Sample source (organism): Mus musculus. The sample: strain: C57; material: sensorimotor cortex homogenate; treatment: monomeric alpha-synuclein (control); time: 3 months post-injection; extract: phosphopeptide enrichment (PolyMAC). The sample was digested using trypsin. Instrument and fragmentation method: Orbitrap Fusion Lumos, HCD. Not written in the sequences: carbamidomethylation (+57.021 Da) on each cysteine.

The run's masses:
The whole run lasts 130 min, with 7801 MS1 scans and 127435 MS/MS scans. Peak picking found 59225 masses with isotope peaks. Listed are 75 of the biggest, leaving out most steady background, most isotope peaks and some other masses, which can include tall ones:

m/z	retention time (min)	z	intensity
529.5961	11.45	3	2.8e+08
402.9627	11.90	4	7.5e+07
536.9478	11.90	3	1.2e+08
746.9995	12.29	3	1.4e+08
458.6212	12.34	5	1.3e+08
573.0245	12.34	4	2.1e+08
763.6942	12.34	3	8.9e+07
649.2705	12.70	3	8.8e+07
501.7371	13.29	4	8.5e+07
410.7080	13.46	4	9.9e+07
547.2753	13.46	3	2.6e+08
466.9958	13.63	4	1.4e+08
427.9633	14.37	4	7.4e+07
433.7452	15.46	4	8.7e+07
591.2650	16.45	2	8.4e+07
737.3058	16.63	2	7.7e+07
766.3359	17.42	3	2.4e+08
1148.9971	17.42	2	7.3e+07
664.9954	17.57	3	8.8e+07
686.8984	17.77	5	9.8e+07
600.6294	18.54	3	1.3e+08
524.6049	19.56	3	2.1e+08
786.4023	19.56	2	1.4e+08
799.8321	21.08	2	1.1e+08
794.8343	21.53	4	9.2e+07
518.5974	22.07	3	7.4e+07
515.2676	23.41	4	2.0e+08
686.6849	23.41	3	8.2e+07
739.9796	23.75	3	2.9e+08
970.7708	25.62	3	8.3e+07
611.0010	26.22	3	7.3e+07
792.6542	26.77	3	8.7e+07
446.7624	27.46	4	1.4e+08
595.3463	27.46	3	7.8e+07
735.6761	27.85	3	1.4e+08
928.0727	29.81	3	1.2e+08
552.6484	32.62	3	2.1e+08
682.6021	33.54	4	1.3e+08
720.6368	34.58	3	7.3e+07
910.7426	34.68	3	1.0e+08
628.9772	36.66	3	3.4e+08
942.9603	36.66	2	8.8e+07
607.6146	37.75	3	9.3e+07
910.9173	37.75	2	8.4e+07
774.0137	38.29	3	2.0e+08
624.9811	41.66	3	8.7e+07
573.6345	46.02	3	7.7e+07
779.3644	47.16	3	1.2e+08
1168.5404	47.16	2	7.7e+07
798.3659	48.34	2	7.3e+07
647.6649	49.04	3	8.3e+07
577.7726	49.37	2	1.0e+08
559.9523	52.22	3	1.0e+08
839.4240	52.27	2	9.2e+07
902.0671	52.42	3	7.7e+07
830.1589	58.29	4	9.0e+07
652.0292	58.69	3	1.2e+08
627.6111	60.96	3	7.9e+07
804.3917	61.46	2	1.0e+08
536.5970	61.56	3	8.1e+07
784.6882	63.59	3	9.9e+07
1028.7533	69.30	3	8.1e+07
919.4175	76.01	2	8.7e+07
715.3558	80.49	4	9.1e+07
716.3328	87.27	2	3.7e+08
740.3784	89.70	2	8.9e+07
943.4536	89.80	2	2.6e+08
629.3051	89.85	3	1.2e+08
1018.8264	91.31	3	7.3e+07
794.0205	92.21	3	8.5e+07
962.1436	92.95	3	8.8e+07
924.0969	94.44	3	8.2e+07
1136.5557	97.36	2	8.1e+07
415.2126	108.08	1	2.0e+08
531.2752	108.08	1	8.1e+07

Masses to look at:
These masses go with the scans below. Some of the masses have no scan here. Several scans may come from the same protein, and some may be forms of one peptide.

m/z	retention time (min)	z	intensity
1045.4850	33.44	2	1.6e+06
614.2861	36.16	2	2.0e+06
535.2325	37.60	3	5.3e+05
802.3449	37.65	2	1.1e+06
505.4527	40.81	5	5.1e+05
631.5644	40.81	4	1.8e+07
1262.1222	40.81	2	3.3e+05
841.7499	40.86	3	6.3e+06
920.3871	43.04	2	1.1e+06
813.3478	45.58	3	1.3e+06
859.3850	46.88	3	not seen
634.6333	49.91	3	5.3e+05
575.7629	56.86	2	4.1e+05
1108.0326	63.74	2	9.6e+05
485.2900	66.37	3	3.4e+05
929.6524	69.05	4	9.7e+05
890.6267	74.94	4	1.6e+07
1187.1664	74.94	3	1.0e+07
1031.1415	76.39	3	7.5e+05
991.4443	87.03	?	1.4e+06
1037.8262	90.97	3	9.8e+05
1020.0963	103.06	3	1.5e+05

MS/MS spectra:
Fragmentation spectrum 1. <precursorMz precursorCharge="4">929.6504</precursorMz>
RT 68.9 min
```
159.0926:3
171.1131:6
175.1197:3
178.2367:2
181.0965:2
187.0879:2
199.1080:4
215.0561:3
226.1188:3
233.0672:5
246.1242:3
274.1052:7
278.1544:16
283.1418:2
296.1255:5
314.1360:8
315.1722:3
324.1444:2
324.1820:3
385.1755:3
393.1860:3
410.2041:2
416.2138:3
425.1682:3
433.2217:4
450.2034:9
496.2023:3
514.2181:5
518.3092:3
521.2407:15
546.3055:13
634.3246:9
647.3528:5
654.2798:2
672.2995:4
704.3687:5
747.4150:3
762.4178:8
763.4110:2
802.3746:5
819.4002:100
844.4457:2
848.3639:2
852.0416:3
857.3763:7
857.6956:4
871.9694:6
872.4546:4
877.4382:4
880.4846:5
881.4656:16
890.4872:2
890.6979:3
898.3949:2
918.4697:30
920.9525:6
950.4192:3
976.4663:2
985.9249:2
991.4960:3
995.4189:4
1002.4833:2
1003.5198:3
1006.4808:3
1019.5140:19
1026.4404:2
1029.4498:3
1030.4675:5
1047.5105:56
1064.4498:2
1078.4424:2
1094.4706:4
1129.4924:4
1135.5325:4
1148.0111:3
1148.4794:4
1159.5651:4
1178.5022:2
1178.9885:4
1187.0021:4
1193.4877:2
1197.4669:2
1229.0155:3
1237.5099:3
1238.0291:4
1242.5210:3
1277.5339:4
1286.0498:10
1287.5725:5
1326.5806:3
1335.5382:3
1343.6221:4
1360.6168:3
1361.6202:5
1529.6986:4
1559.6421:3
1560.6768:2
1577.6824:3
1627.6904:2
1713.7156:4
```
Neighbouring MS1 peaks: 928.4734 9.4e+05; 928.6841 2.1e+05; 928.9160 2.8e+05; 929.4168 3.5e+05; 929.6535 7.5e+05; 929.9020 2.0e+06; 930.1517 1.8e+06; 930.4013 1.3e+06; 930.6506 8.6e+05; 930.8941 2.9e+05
Identified fragments: 159.09: Imm-W, 171.11: internal PT-CO, 181.10: internal PT-H2O, 199.11: internal PT, 274.11: internal TGD, 278.15: y2, 296.13: internal PTD-H2O, 314.14: internal PTD, 315.17: b5-H2O^2+, 324.14: internal WH, 324.18: b5^2+, 385.18: internal PTDA, 393.19: y3, 410.20: b7^2+, 433.22: b3, 450.20: y4, 514.22: internal PTDAE, 518.31: a4, 521.24: y5, 546.31: b4, 634.32: y6, 647.35: b5, 704.37: b6, 762.42: y7, 802.37: b7-NH3, 819.40: b7, 857.38: y15-H3PO4^2+, 877.44: y8, 918.47: b8, 950.42: y16-H3PO4^2+, 985.92: y17-H3PO4^2+, 1006.48: y9, 1019.51: a9, 1029.45: y18-H3PO4^2+, 1047.51: b9, 1078.44: y18^2+, 1129.49: y20-H3PO4^2+, 1135.53: y10, 1187.00: y21-H3PO4^2+, 1286.05: y23-H3PO4^2+, 1343.62: b12-NH3
Interpretation: REFITGDVEPTDAESAWHS[+79.9663]ENEEEDKLAGDMK (almost certain, 98%)
Protein: Nucleosome assembly protein 1-like 4 (Nap1l4, Q78ZA7)

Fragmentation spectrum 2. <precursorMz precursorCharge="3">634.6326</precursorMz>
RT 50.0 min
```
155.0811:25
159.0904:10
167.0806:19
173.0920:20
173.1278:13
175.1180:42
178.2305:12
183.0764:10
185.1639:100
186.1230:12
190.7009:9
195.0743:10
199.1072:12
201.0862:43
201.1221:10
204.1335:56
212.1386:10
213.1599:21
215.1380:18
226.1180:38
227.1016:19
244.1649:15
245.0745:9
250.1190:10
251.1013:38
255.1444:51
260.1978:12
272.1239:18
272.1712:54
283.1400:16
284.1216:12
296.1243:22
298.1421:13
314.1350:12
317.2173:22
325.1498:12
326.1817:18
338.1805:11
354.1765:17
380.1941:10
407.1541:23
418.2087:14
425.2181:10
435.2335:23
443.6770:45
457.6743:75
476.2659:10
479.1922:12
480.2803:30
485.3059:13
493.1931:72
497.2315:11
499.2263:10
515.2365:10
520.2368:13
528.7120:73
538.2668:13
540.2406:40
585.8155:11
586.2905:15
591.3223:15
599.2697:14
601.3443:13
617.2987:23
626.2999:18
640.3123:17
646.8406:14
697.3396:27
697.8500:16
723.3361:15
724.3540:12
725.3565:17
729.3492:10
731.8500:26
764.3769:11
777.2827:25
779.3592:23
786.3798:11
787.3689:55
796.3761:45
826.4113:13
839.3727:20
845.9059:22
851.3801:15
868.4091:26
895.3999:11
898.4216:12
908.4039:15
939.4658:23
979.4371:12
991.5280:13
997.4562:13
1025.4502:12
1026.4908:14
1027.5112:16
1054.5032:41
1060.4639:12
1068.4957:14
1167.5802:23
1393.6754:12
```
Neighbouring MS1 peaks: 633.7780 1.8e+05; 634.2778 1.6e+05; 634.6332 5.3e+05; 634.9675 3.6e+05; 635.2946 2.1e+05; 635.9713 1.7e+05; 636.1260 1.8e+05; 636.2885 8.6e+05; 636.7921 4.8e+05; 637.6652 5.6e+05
Identified fragments: 185.16: a2, 186.12: y2-H2O, 204.13: y2, 213.16: b2, 317.22: y3, 480.28: y4, 640.31: y11-NH3^2+, 697.34: y12^2+, 724.35: y6, 731.85: y13-H3PO4^2+, 796.38: y14-H3PO4^2+, 839.37: y7, 845.91: y15-H3PO4^2+, 1054.50: y9, 1167.58: y10, 1393.68: y12
Interpretation: IVES[+79.9663]PELSKDEDYLGK (almost certain, 99%)
Protein: SEC23-interacting protein (Sec23ip, G3X928)

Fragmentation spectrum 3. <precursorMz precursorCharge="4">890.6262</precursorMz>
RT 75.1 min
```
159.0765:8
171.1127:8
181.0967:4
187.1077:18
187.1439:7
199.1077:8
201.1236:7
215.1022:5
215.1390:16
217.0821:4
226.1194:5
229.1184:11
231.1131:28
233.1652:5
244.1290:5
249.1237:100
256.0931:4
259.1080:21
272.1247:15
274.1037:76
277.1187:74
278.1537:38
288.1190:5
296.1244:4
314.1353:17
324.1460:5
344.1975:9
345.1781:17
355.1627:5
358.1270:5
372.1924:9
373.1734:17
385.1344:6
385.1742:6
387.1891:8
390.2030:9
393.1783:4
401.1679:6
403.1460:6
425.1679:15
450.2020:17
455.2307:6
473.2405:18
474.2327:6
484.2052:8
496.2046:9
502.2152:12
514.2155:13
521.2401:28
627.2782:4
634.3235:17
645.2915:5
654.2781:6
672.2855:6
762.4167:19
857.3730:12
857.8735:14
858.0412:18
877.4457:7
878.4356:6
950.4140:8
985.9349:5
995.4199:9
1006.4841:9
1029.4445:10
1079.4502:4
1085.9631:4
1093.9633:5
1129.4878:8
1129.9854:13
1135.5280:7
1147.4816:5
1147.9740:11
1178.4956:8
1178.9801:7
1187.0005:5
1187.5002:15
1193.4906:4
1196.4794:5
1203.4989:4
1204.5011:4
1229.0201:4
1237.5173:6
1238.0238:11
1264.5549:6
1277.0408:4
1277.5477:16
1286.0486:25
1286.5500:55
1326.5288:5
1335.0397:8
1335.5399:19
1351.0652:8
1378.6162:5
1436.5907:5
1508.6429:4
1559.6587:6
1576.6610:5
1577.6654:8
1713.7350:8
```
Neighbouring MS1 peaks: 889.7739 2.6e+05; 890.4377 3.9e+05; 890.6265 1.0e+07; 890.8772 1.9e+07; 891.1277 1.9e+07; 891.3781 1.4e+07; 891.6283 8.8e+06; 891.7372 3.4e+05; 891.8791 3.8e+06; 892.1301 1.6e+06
Compared with scan 1, the neutral mass is about 156.10 Da lighter. Shared peaks include scan 1's y3, y4, y5, y6, y7, y8, y9 and y10. Shifted by that mass: that scan's b3 to 277.12 (b2 here), b4 to 390.20 (b3 here).
Identified fragments: 159.08: internal TG, 171.11: internal PT-CO, 181.10: internal PT-H2O, 187.11: internal DV-CO, 187.14: internal IT-CO, 199.11: internal PT, 201.12: internal VE-CO, 215.10: internal DV, 215.14: internal IT, 217.08: internal TD, 229.12: internal VE, 244.13: internal DK, 249.12: a2, 256.09: internal TGD-H2O, 259.11: b2-H2O, 272.12: internal GDV, 274.10: internal TGD, 277.12: b2, 278.15: y2, 288.12: internal TDA, 296.12: internal PTD-H2O, 314.14: internal PTD, 324.15: internal WH, 355.16: internal EDK-H2O, 372.19: b3-H2O, 373.17: internal EDK, 385.17: internal PTDA, 387.19: internal ITGD, 390.20: b3, 393.18: y3, 401.17: internal GDVE, 403.15: internal DAES, 450.20: y4, 473.24: b4-H2O, 502.22: internal EEDK, 514.22: internal PTDAE, 521.24: y5, 634.32: y6, 645.29: b6-H2O, 762.42: y7, 857.37: y15-H3PO4^2+, 857.87: y15-H3PO4^2+ isotope, 877.45: y8, 950.41: y16-H3PO4^2+, 985.93: y17-H3PO4^2+, 1006.48: y9, 1029.44: y18-H3PO4^2+, 1093.96: y19-H3PO4^2+, 1129.49: y20-H3PO4^2+, 1129.99: y20-H3PO4^2+ isotope, 1135.53: y10, 1187.00: y21-H3PO4^2+, 1237.52: y22-H3PO4^2+, 1238.02: y22-H3PO4^2+ isotope, 1286.05: y23-H3PO4^2+, 1286.55: y23-H3PO4^2+ isotope, 1326.53: y23-NH3^2+, 1335.04: y23^2+, 1335.54: y23^2+ isotope, 1378.62: y12, 1713.74: y15-H3PO4
Interpretation: EFITGDVEPTDAESAWHS[+79.9663]ENEEEDKLAGDMK (almost certain, 99%)
Protein: Nucleosome assembly protein 1-like 4 (Nap1l4, Q78ZA7)

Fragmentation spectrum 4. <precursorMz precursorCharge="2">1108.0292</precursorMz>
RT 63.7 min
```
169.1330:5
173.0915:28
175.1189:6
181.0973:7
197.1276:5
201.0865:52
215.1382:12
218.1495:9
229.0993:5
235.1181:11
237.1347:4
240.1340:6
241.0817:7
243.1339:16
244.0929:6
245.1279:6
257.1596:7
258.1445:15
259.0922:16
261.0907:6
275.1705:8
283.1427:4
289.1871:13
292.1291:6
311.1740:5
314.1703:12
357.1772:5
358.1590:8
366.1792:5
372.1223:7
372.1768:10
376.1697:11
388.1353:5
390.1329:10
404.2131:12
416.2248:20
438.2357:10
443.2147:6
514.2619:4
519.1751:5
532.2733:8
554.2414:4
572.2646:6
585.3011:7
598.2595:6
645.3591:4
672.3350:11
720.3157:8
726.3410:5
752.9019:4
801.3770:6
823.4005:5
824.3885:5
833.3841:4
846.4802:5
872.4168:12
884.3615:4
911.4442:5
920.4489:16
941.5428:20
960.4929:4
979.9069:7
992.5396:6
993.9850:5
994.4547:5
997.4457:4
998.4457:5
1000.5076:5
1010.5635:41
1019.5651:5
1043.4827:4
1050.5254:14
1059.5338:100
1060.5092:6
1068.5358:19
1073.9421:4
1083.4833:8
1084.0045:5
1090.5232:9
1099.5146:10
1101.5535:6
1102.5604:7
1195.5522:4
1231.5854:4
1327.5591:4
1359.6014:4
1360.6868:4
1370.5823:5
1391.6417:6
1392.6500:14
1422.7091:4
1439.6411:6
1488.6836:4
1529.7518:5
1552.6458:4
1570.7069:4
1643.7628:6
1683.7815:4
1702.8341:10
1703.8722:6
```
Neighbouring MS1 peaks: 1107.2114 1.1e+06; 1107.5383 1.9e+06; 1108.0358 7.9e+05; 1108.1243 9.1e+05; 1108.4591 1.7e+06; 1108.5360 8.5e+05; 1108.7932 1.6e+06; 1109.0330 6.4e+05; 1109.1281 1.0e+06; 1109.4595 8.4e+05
Identified fragments: none made
Interpretation: unassigned

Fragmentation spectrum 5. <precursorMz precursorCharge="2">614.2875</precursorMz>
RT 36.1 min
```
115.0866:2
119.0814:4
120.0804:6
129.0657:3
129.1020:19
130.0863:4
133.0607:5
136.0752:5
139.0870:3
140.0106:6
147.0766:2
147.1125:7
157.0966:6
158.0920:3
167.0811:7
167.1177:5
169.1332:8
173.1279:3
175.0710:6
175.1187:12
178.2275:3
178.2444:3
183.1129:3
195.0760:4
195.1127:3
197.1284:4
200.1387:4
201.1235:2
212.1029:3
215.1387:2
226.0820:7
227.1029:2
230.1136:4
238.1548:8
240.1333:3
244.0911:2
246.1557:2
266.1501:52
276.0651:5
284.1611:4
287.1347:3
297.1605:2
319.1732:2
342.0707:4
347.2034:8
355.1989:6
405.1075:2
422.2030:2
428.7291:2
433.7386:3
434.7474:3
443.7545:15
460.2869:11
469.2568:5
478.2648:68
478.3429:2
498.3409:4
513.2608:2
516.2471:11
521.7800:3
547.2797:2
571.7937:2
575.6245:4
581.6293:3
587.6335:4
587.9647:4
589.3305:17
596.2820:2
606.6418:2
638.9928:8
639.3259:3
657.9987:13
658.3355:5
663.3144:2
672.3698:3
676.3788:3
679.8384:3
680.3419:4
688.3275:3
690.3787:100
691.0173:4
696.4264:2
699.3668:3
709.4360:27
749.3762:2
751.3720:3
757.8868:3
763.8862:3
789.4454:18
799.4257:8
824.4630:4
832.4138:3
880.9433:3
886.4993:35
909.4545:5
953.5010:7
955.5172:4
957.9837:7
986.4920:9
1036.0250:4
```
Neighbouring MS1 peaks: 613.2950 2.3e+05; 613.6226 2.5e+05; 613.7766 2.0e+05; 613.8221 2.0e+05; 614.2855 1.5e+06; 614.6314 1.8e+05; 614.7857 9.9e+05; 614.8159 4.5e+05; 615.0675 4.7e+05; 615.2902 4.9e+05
Identified fragments: 147.08: a2, 158.09: y1-NH3, 169.13: internal PV-CO, 173.13: internal VT-CO, 175.07: b2, 175.12: y1, 183.11: internal VT-H2O, 197.13: internal PV, 201.12: internal VT, 215.14: internal LT, 244.09: b3-H3PO4, 246.16: y2, 342.07: b3, 347.20: y3, 434.75: y8-H2O^2+, 443.75: y8^2+, 460.29: y4, 478.26: y9-H3PO4^2+, 521.78: y10-H3PO4^2+, 589.33: y5, 672.37: y6-H2O, 690.38: y6, 789.45: y7, 886.50: y8, 955.52: y9-H3PO4
Interpretation: SSS[+79.9663]PVTELTAR (almost certain, 99%)
Protein: Serine/arginine repetitive matrix protein 2 (Srrm2, Q8BTI8)
Further peaks fit a co-eluting peptide: DCEDPNPLIR/2 at m/z 614.79, with 276.07: b2, 405.11: b3, 498.34: y4, 709.44: y6, 824.46: y7, 953.50: y8

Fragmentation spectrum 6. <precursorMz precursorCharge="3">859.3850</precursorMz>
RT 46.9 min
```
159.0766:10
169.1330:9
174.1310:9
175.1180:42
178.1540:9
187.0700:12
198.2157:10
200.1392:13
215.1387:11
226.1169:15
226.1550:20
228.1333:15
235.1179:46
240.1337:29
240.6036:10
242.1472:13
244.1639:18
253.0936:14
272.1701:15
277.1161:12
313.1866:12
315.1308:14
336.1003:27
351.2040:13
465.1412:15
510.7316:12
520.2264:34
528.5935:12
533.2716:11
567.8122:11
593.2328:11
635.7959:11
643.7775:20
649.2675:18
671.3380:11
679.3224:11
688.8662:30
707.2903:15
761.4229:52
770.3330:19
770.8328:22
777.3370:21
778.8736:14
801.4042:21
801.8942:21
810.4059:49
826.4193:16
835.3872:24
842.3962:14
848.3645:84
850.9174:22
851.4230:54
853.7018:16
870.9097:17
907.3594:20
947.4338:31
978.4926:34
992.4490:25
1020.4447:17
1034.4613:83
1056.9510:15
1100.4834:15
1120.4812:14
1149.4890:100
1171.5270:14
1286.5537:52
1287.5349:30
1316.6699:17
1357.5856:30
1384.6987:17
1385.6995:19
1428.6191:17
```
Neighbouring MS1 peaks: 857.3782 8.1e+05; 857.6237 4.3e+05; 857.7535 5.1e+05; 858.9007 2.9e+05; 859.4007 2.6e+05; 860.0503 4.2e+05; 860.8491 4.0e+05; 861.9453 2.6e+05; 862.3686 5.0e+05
Identified fragments: 159.08: internal EG-CO, 175.12: y1, 187.07: internal EG, 242.15: internal IQ, 253.09: internal HD, 277.12: internal FE, 313.19: internal AIQ, 315.13: internal NEA, 336.10: b2, 465.14: b3, 510.73: b8^2+, 520.23: y4, 593.23: b4, 643.78: y11^2+, 649.27: y5, 707.29: b5, 770.33: y14-NH3^2+, 770.83: y14-NH3^2+ isotope, 777.34: y6, 835.39: y15^2+, 848.36: y7, 853.70: precursor-NH3^3+, 870.91: y16^2+, 907.36: b7, 947.43: y8, 992.45: y18^2+, 1020.44: b8, 1034.46: y9, 1149.49: y10, 1286.55: y11, 1357.59: y12, 1428.62: y13
Interpretation: [+27.9949]-CFEKNEAIQAAHDSVAQEGQCR (highly likely, 90%)
Protein: Ubiquitin carboxyl-terminal hydrolase isozyme L1 (Uchl1, Q9R0P9)

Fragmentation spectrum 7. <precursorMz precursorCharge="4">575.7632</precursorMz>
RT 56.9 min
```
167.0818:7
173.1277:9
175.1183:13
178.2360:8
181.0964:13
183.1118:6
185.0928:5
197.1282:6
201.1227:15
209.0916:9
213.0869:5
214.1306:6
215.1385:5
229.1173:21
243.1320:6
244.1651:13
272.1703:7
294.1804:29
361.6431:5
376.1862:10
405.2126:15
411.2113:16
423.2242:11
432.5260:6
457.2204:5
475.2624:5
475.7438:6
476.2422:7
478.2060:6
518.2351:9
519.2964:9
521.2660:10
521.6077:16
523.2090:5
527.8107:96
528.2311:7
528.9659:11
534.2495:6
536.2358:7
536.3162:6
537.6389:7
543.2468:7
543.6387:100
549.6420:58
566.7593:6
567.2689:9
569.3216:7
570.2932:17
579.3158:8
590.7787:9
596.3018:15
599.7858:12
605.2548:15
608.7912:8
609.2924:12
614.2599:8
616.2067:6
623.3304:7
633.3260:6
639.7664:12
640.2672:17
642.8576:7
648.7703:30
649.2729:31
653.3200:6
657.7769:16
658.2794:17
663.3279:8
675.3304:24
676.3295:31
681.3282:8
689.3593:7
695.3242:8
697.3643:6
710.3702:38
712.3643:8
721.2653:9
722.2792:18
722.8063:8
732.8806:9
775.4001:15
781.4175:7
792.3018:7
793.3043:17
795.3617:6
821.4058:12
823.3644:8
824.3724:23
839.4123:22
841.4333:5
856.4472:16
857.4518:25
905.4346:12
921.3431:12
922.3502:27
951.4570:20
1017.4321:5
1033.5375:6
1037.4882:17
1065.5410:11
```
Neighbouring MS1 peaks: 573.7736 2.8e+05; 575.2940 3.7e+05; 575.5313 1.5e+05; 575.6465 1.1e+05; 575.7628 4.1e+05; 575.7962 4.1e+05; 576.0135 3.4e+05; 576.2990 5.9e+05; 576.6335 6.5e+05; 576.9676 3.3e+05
Identified fragments: 215.14: a2, 243.13: b2, 294.18: y2, 405.21: y3-H2O, 423.22: y3, 605.25: b10-H2O^2+, 608.79: b11-H3PO4^2+, 614.26: b10^2+, 616.21: b5-H2O, 648.77: b11-H2O^2+, 649.27: b11-H2O^2+ isotope, 657.78: b11^2+, 658.28: b11^2+ isotope, 681.33: internal PPRENS, 710.37: y6, 821.41: y7-H2O, 839.41: y7
Interpretation: ELSHS[+79.9663]PPRENSFESSLEFK (more likely than not, 75%); else ELS[+79.9663]HSPPRENSFESSLEFK (less likely, 25%)
The peaks do not settle the modification site.
Protein: Serine/arginine repetitive matrix protein 2 (Srrm2, Q8BTI8)

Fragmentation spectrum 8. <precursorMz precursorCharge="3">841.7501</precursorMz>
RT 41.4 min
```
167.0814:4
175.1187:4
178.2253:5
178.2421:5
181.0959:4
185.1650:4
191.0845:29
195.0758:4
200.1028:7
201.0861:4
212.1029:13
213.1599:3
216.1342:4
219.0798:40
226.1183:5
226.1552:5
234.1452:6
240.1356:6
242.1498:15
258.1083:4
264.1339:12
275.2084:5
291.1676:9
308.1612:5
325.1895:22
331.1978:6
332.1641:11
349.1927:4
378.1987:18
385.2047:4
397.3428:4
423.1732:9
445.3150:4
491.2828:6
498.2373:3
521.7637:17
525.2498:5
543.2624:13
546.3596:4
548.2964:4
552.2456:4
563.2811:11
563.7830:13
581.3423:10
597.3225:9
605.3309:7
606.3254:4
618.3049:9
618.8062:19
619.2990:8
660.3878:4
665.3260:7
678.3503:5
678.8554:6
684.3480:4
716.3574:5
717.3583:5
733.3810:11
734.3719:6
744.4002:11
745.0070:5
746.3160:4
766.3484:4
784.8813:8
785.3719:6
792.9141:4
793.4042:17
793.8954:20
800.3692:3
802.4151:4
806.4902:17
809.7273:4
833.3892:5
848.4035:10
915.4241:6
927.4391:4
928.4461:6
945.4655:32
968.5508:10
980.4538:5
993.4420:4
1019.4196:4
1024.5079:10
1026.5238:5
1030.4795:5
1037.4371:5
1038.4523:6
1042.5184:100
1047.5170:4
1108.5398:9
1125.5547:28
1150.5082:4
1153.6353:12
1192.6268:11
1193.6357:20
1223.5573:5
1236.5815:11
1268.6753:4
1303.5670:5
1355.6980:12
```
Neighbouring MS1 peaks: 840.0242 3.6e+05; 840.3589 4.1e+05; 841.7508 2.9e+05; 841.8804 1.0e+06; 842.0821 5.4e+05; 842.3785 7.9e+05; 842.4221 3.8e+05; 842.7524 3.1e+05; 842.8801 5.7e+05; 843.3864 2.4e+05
Identified fragments: 216.13: y2-H2O, 234.15: y2, 291.17: y3, 332.16: internal SML, 378.20: y4, 491.28: y5, 521.76: y10^2+, 552.25: internal PPDQN, 563.28: y11-H2O^2+, 563.78: y11-H2O^2+ isotope, 605.33: y6, 618.30: b12-NH3^2+, 665.33: internal PPDQNL, 684.35: y13-NH3^2+, 716.36: y7-NH3, 733.38: y7, 928.45: y9-NH3, 945.47: y9, 1024.51: y10-H2O, 1042.52: y10, 1108.54: b21-NH3^2+, 1125.55: y11-H2O
Interpretation: SGSTSPYLKSMLQTPPDQNLSGSK (highly likely, 90%)
Protein: Serine/arginine repetitive matrix protein 2 (Srrm2, Q8BTI8)

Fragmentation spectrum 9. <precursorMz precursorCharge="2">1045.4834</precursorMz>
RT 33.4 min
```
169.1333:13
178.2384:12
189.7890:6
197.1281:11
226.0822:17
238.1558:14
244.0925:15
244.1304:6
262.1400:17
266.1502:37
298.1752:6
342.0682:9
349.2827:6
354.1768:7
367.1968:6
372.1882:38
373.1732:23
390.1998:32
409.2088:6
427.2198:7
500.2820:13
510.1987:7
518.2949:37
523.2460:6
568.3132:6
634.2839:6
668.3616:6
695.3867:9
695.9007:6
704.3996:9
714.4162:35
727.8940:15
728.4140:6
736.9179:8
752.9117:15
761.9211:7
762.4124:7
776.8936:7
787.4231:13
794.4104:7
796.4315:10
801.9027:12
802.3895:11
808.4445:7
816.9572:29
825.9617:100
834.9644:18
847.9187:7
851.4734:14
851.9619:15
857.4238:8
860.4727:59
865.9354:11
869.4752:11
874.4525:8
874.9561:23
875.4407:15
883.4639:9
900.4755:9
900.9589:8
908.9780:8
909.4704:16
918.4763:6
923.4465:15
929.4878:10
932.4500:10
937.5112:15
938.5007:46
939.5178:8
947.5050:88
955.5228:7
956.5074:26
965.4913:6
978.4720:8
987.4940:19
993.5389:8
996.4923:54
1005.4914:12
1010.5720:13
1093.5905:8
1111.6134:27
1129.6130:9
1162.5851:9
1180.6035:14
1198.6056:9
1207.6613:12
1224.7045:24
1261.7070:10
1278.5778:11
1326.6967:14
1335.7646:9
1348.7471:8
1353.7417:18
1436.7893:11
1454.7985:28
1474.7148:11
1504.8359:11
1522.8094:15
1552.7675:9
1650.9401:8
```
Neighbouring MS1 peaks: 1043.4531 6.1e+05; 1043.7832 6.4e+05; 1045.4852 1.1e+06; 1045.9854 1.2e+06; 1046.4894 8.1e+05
Relative to scan 5, this peptide measures about 862.39 Da heavier. The peaks in common include scan 5's b3. Shifted by that mass, divided by the ion's charge: that scan's y6 to 1552.77 (y13 here), y8^2+ to 874.96 (y15^2+ here).
Identified fragments: 169.13: internal PV-CO, 197.13: internal PV, 244.09: b3-H3PO4, 244.13: y2-H2O, 262.14: y2, 298.18: internal PVT, 342.07: b3, 372.19: y3-H2O, 373.17: y3-NH3, 390.20: y3, 427.22: internal PVTE, 500.28: y4-H2O, 518.29: y4, 568.31: internal PVKQD, 714.42: y6, 776.89: y13^2+, 801.90: b15-H3PO4^2+, 825.96: y15-H3PO4^2+, 865.94: b16-H3PO4^2+, 874.96: y15^2+, 909.47: y16-H3PO4^2+, 923.45: b17-H3PO4^2+, 996.49: precursor-H3PO4^2+, 1010.57: y9-H3PO4, 1111.61: y10-H3PO4, 1224.70: y11-H3PO4, 1278.58: b12-H3PO4, 1353.74: y12-H3PO4, 1454.80: y13-H3PO4, 1552.77: y13
Interpretation: SSS[+79.9663]PVTELTARS[+79.9663]PVKQDK (more likely than not, 70%); else SS[+79.9663]SPVTELTARS[+79.9663]PVKQDK (less likely, 15%); else S[+79.9663]SSPVTELTARS[+79.9663]PVKQDK (less likely, 10%)
The peaks do not settle the modification site.
Protein: Serine/arginine repetitive matrix protein 2 (Srrm2, Q8BTI8)

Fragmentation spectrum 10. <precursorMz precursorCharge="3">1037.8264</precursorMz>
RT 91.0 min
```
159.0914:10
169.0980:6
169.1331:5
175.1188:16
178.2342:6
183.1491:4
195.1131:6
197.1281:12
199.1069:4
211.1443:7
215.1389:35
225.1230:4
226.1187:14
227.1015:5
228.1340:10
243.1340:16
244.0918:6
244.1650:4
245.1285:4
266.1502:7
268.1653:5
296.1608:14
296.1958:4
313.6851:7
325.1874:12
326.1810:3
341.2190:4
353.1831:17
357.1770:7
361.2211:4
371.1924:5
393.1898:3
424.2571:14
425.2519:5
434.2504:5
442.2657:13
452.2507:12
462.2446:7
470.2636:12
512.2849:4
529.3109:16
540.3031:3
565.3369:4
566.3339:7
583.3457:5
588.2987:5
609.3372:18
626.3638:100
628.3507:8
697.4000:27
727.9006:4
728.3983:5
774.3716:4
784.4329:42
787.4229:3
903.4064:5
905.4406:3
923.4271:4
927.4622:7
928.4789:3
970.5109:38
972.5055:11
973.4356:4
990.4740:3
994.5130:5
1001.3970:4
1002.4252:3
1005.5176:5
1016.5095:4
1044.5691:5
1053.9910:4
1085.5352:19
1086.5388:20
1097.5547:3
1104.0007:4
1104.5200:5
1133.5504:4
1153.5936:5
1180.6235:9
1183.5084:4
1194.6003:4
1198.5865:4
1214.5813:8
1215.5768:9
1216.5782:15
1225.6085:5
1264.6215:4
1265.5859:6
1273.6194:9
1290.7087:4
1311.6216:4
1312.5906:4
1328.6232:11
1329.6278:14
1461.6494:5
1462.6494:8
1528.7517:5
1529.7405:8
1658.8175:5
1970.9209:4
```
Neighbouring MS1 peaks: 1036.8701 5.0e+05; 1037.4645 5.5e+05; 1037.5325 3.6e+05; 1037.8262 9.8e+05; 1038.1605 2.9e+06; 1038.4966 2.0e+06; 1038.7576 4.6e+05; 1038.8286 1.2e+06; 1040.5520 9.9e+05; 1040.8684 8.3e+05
Identified fragments: 159.09: Imm-W, 169.10: internal AP, 175.12: y1, 183.15: internal LP-CO, 195.11: internal PP, 211.14: internal LP, 215.14: a2, 225.12: b2-H2O, 226.12: internal PQ, 228.13: internal QV, 243.13: b2, 244.09: internal NE, 266.15: internal APP, 296.16: b3-H2O, 313.69: y6^2+, 325.19: internal PQV, 341.22: internal LAGV, 353.18: b4-H2O, 357.18: internal LNE, 361.22: y3, 371.19: b4, 442.27: a5, 452.25: b5-H2O, 462.24: internal PQVH, 470.26: b5, 512.28: y5-NH3, 529.31: y5, 565.34: b6-H2O, 583.35: b6, 609.34: y6-NH3, 626.36: y6, 697.40: y7, 784.43: y8, 970.51: y9, 1053.99: y19-H3PO4^2+, 1085.54: y10, 1086.54: y10 isotope, 1214.58: y11, 1215.58: y11 isotope, 1312.59: y23-H2O^2+, 1328.62: y12, 1329.63: y12 isotope, 1528.75: y14
Interpretation: ELAGVLPQVHGS[+79.9663]WESLNEDWSAPPASVR (more likely than not, 80%); else ELAGVLPQVHGSWES[+79.9663]LNEDWSAPPASVR (less likely, 20%)
The peaks do not settle the modification site.
Protein: CDC42 effector protein 1 (Cdc42ep1, A0A0R4J0S1)

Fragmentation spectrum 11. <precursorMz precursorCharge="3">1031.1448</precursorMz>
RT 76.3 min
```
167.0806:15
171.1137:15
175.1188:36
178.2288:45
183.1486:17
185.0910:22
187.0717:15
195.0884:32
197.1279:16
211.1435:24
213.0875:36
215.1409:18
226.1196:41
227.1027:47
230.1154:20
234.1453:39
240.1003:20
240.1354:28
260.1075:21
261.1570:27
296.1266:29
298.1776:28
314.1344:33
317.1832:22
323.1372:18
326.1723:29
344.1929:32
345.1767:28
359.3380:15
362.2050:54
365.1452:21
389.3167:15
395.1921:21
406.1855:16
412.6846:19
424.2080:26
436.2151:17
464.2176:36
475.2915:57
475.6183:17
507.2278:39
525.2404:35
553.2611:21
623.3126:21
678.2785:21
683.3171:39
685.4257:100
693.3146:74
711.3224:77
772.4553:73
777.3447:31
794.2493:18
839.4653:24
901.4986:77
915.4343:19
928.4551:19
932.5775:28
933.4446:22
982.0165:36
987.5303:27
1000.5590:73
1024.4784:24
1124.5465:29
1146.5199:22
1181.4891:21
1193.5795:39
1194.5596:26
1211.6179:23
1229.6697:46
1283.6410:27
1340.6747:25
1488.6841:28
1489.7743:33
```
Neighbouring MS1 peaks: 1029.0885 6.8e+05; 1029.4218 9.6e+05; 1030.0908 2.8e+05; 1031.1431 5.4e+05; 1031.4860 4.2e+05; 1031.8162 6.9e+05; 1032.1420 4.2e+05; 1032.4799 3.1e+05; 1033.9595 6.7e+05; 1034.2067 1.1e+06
Identified fragments: 195.09: b2, 234.15: y2, 296.13: internal PDT-H2O, 298.18: internal SPL, 314.13: internal PDT, 326.17: internal PEV, 344.19: y3-H2O, 345.18: y3-NH3, 362.21: y3, 406.19: b4-H2O, 475.29: y4, 507.23: b5-H2O, 525.24: b5, 685.43: y6, 693.31: b6-H2O, 711.32: b6, 772.46: y7, 901.50: y8, 1000.56: y9, 1229.67: y11
Interpretation: GHTQTWPDTSS[+79.9663]PEVMQTQVESPLLQSK (about even, 55%); else GHTQTWPDTS[+79.9663]SPEVMQTQVESPLLQSK (less likely, 20%); else GHTQTWPDT[+79.9663]SSPEVMQTQVESPLLQSK (less likely, 15%)
The peaks do not settle the modification site.
Protein: Serine/arginine repetitive matrix protein 2 (Srrm2, Q8BTI8)

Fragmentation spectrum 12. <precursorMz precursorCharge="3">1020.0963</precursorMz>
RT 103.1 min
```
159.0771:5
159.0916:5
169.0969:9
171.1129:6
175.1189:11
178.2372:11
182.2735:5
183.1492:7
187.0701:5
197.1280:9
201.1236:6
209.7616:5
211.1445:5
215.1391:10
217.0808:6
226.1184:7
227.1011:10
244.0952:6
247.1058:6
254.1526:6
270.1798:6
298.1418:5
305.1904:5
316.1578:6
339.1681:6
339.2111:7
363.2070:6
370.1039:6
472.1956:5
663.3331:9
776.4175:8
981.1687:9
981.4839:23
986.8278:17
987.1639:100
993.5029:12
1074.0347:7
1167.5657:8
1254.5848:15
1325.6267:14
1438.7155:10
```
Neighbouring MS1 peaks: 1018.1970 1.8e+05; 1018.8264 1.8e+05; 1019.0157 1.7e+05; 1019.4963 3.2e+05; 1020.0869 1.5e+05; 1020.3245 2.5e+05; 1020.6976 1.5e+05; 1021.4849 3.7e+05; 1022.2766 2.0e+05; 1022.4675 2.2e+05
Identified fragments: 159.08: b2, 175.12: y1, 663.33: y5, 776.42: y6, 1167.57: y9, 1254.58: y10, 1325.63: y11, 1438.72: y12
Interpretation: ASGDGES[+79.9663]LDEDSEFTLASDFEIGHFFR (about even, 45%); else ASGDGESLDEDS[+79.9663]EFTLASDFEIGHFFR (less likely, 30%); else ASGDGESLDEDSEFT[+79.9663]LASDFEIGHFFR (less likely, 10%); else AS[+79.9663]GDGESLDEDSEFTLASDFEIGHFFR (less likely, 5%)
The peaks do not settle the modification site.
Protein: Nucleosome assembly protein 1-like 4 (Nap1l4, Q78ZA7)

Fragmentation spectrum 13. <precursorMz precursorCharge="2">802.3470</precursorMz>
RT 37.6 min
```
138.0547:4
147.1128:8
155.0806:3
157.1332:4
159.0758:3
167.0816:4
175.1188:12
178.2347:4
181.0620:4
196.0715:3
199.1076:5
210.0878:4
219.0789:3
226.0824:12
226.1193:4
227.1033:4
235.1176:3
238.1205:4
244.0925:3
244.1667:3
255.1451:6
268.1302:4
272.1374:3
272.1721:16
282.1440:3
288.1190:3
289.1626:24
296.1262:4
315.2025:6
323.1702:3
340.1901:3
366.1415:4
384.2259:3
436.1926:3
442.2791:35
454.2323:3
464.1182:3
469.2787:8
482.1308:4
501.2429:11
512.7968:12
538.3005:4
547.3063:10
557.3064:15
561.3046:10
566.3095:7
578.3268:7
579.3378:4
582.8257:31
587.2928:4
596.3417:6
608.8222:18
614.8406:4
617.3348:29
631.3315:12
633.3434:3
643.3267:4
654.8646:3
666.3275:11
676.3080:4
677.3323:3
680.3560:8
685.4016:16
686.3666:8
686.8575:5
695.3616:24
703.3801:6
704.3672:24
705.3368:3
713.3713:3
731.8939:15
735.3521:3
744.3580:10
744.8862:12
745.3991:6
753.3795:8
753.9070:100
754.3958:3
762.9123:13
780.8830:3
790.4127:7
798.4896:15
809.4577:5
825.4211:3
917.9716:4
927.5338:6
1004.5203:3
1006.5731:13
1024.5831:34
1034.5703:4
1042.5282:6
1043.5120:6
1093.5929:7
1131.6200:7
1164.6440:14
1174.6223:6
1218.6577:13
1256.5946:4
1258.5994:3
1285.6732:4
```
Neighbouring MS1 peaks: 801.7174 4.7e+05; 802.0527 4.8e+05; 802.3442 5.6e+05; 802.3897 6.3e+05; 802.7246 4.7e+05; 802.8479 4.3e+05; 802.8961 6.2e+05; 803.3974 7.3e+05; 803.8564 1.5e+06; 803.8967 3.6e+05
Identified fragments: 175.12: y1, 244.09: b3-H3PO4, 255.15: y2-NH3, 272.17: y2, 340.19: internal PEL, 442.28: y4, 482.13: b5-H3PO4, 512.80: y9^2+, 547.31: y10-H3PO4^2+, 557.31: y5, 582.83: y11-H3PO4^2+, 587.29: y10-H2O^2+, 666.33: y12-H3PO4^2+, 685.40: y6, 798.49: y7, 927.53: y8, 1006.57: y9-H2O, 1024.58: y9, 1093.59: y10-H3PO4, 1164.64: y11-H3PO4
Interpretation: SSS[+79.9663]AS[+79.9663]PELKDGLPR (highly likely, 85%); else S[+79.9663]SSAS[+79.9663]PELKDGLPR (less likely, 10%)
The peaks do not settle the modification site.
Protein: Serine/arginine repetitive matrix protein 2 (Srrm2, Q8BTI8)

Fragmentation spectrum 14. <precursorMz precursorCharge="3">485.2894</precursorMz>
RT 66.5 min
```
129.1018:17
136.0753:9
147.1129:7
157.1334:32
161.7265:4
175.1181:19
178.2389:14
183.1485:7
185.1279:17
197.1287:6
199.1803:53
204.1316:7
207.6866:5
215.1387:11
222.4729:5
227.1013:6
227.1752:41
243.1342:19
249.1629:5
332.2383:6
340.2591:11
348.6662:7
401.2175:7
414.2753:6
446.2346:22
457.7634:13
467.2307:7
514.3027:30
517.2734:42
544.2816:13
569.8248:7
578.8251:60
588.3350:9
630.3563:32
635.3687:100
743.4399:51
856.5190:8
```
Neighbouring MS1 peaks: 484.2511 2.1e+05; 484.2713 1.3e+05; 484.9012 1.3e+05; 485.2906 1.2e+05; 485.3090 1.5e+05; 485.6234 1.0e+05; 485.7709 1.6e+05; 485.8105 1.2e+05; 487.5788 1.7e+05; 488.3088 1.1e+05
Identified fragments: 157.13: a2, 175.12: y1, 185.13: b2, 197.13: internal LT-H2O, 215.14: internal LT, 243.13: internal LE, 401.22: y7^2+, 457.76: y8^2+, 514.30: y9^2+, 544.28: y5, 569.82: y10-H2O^2+, 578.83: y10^2+, 635.37: y11^2+
Interpretation: ALLELLTRPGNTR (almost certain, 99%)
Protein: ArfGAP with dual PH domains 1 (Adap1, E9PY16)
Further peaks fit a co-eluting peptide: LLLLAGVDR/2 at m/z 485.31, with 227.18: b2, 340.26: b3, 446.23: y4, 517.27: y5, 630.36: y6, 743.44: y7, 856.52: y8

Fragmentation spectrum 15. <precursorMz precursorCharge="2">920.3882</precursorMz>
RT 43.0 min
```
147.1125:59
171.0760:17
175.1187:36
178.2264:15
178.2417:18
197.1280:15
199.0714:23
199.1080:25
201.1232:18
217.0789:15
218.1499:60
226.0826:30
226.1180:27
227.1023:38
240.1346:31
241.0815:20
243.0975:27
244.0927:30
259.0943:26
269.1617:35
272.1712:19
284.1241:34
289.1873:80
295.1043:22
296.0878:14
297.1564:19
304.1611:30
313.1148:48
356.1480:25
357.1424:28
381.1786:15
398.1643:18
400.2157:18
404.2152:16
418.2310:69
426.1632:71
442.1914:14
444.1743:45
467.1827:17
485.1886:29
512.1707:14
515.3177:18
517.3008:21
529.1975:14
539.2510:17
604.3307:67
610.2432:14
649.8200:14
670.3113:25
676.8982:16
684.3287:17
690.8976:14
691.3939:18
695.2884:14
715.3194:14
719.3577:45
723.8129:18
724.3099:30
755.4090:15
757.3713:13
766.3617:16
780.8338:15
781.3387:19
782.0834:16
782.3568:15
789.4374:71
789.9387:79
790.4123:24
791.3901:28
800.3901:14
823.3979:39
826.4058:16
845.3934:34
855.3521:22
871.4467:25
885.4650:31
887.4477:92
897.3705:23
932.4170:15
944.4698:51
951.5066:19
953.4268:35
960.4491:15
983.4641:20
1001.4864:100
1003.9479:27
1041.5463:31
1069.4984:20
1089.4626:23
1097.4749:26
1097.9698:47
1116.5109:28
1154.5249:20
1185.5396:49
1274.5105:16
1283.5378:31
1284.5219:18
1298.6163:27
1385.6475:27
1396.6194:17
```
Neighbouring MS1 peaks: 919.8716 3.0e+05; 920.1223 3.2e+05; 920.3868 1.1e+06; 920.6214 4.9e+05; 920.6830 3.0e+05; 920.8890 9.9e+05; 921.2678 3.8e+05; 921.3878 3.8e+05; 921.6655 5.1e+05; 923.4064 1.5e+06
Identified fragments: 147.11: y1, 201.12: y2-NH3, 218.15: y2, 226.12: internal GPA, 243.10: b2, 284.12: internal PAD, 289.19: y3, 357.14: b3, 400.22: y4-H2O, 418.23: y4, 426.16: b4-H2O, 444.17: b4, 517.30: y5, 539.25: b5-H2O, 604.33: y6, 649.82: y14-H3PO4^2+, 719.36: y7, 855.35: b9-H3PO4, 887.45: y9, 944.47: y10, 983.46: y11-H2O, 1001.49: y11, 1116.51: y12, 1185.54: y13-H3PO4, 1283.54: y13, 1298.62: y14-H3PO4, 1385.65: y15-H3PO4, 1396.62: y14
Interpretation: [+42.0106]-AENSLS[+79.9663]DGGPADSVEAAK (almost certain, 99%)
Protein: Nucleosome assembly protein 1-like 4 (Nap1l4, Q78ZA7)

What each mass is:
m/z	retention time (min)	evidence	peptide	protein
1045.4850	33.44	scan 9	SSS[+79.9663]PVTELTARS[+79.9663]PVKQDK (site uncertain)	Srrm2
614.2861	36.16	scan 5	SSS[+79.9663]PVTELTAR	Srrm2
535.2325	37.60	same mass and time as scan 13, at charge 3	SSS[+79.9663]AS[+79.9663]PELKDGLPR (site uncertain)	Srrm2
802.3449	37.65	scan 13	SSS[+79.9663]AS[+79.9663]PELKDGLPR (site uncertain)	Srrm2
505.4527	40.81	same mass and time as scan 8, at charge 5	SGSTSPYLKSMLQTPPDQNLSGSK	Srrm2
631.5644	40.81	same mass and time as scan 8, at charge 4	SGSTSPYLKSMLQTPPDQNLSGSK	Srrm2
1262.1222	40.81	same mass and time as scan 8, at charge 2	SGSTSPYLKSMLQTPPDQNLSGSK	Srrm2
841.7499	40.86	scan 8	SGSTSPYLKSMLQTPPDQNLSGSK	Srrm2
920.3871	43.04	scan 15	[+42.0106]-AENSLS[+79.9663]DGGPADSVEAAK	Nap1l4
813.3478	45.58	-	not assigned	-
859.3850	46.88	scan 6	[+27.9949]-CFEKNEAIQAAHDSVAQEGQCR	Uchl1
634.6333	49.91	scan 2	IVES[+79.9663]PELSKDEDYLGK	Sec23ip
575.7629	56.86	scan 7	ELSHS[+79.9663]PPRENSFESSLEFK (site uncertain)	Srrm2
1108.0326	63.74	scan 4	not assigned	-
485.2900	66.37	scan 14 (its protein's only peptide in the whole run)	ALLELLTRPGNTR	Adap1 (rests on one peptide)
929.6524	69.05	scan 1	REFITGDVEPTDAESAWHS[+79.9663]ENEEEDKLAGDMK	Nap1l4
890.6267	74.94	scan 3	EFITGDVEPTDAESAWHS[+79.9663]ENEEEDKLAGDMK	Nap1l4
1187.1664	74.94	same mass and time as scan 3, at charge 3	EFITGDVEPTDAESAWHS[+79.9663]ENEEEDKLAGDMK	Nap1l4
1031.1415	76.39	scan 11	GHTQTWPDTSS[+79.9663]PEVMQTQVESPLLQSK (site uncertain)	Srrm2
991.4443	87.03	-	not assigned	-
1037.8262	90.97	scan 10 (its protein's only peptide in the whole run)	ELAGVLPQVHGS[+79.9663]WESLNEDWSAPPASVR (site uncertain)	Cdc42ep1 (rests on one peptide)
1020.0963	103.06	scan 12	ASGDGES[+79.9663]LDEDSEFTLASDFEIGHFFR (site uncertain)	Nap1l4

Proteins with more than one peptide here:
- Scans 1, 3, 12 and 15: 4 peptides of Nucleosome assembly protein 1-like 4 (Nap1l4, Q78ZA7). These scans cover residues 2-19, 107-138 and 298-324 of its 375 residues.
- Scans 5, 7, 8, 9, 11 and 13: 6 peptides of Serine/arginine repetitive matrix protein 2 (Srrm2, Q8BTI8). These scans cover residues 960-983, 1028-1054, 1066-1083, 1274-1292 and 1376-1389 of its 2703 residues.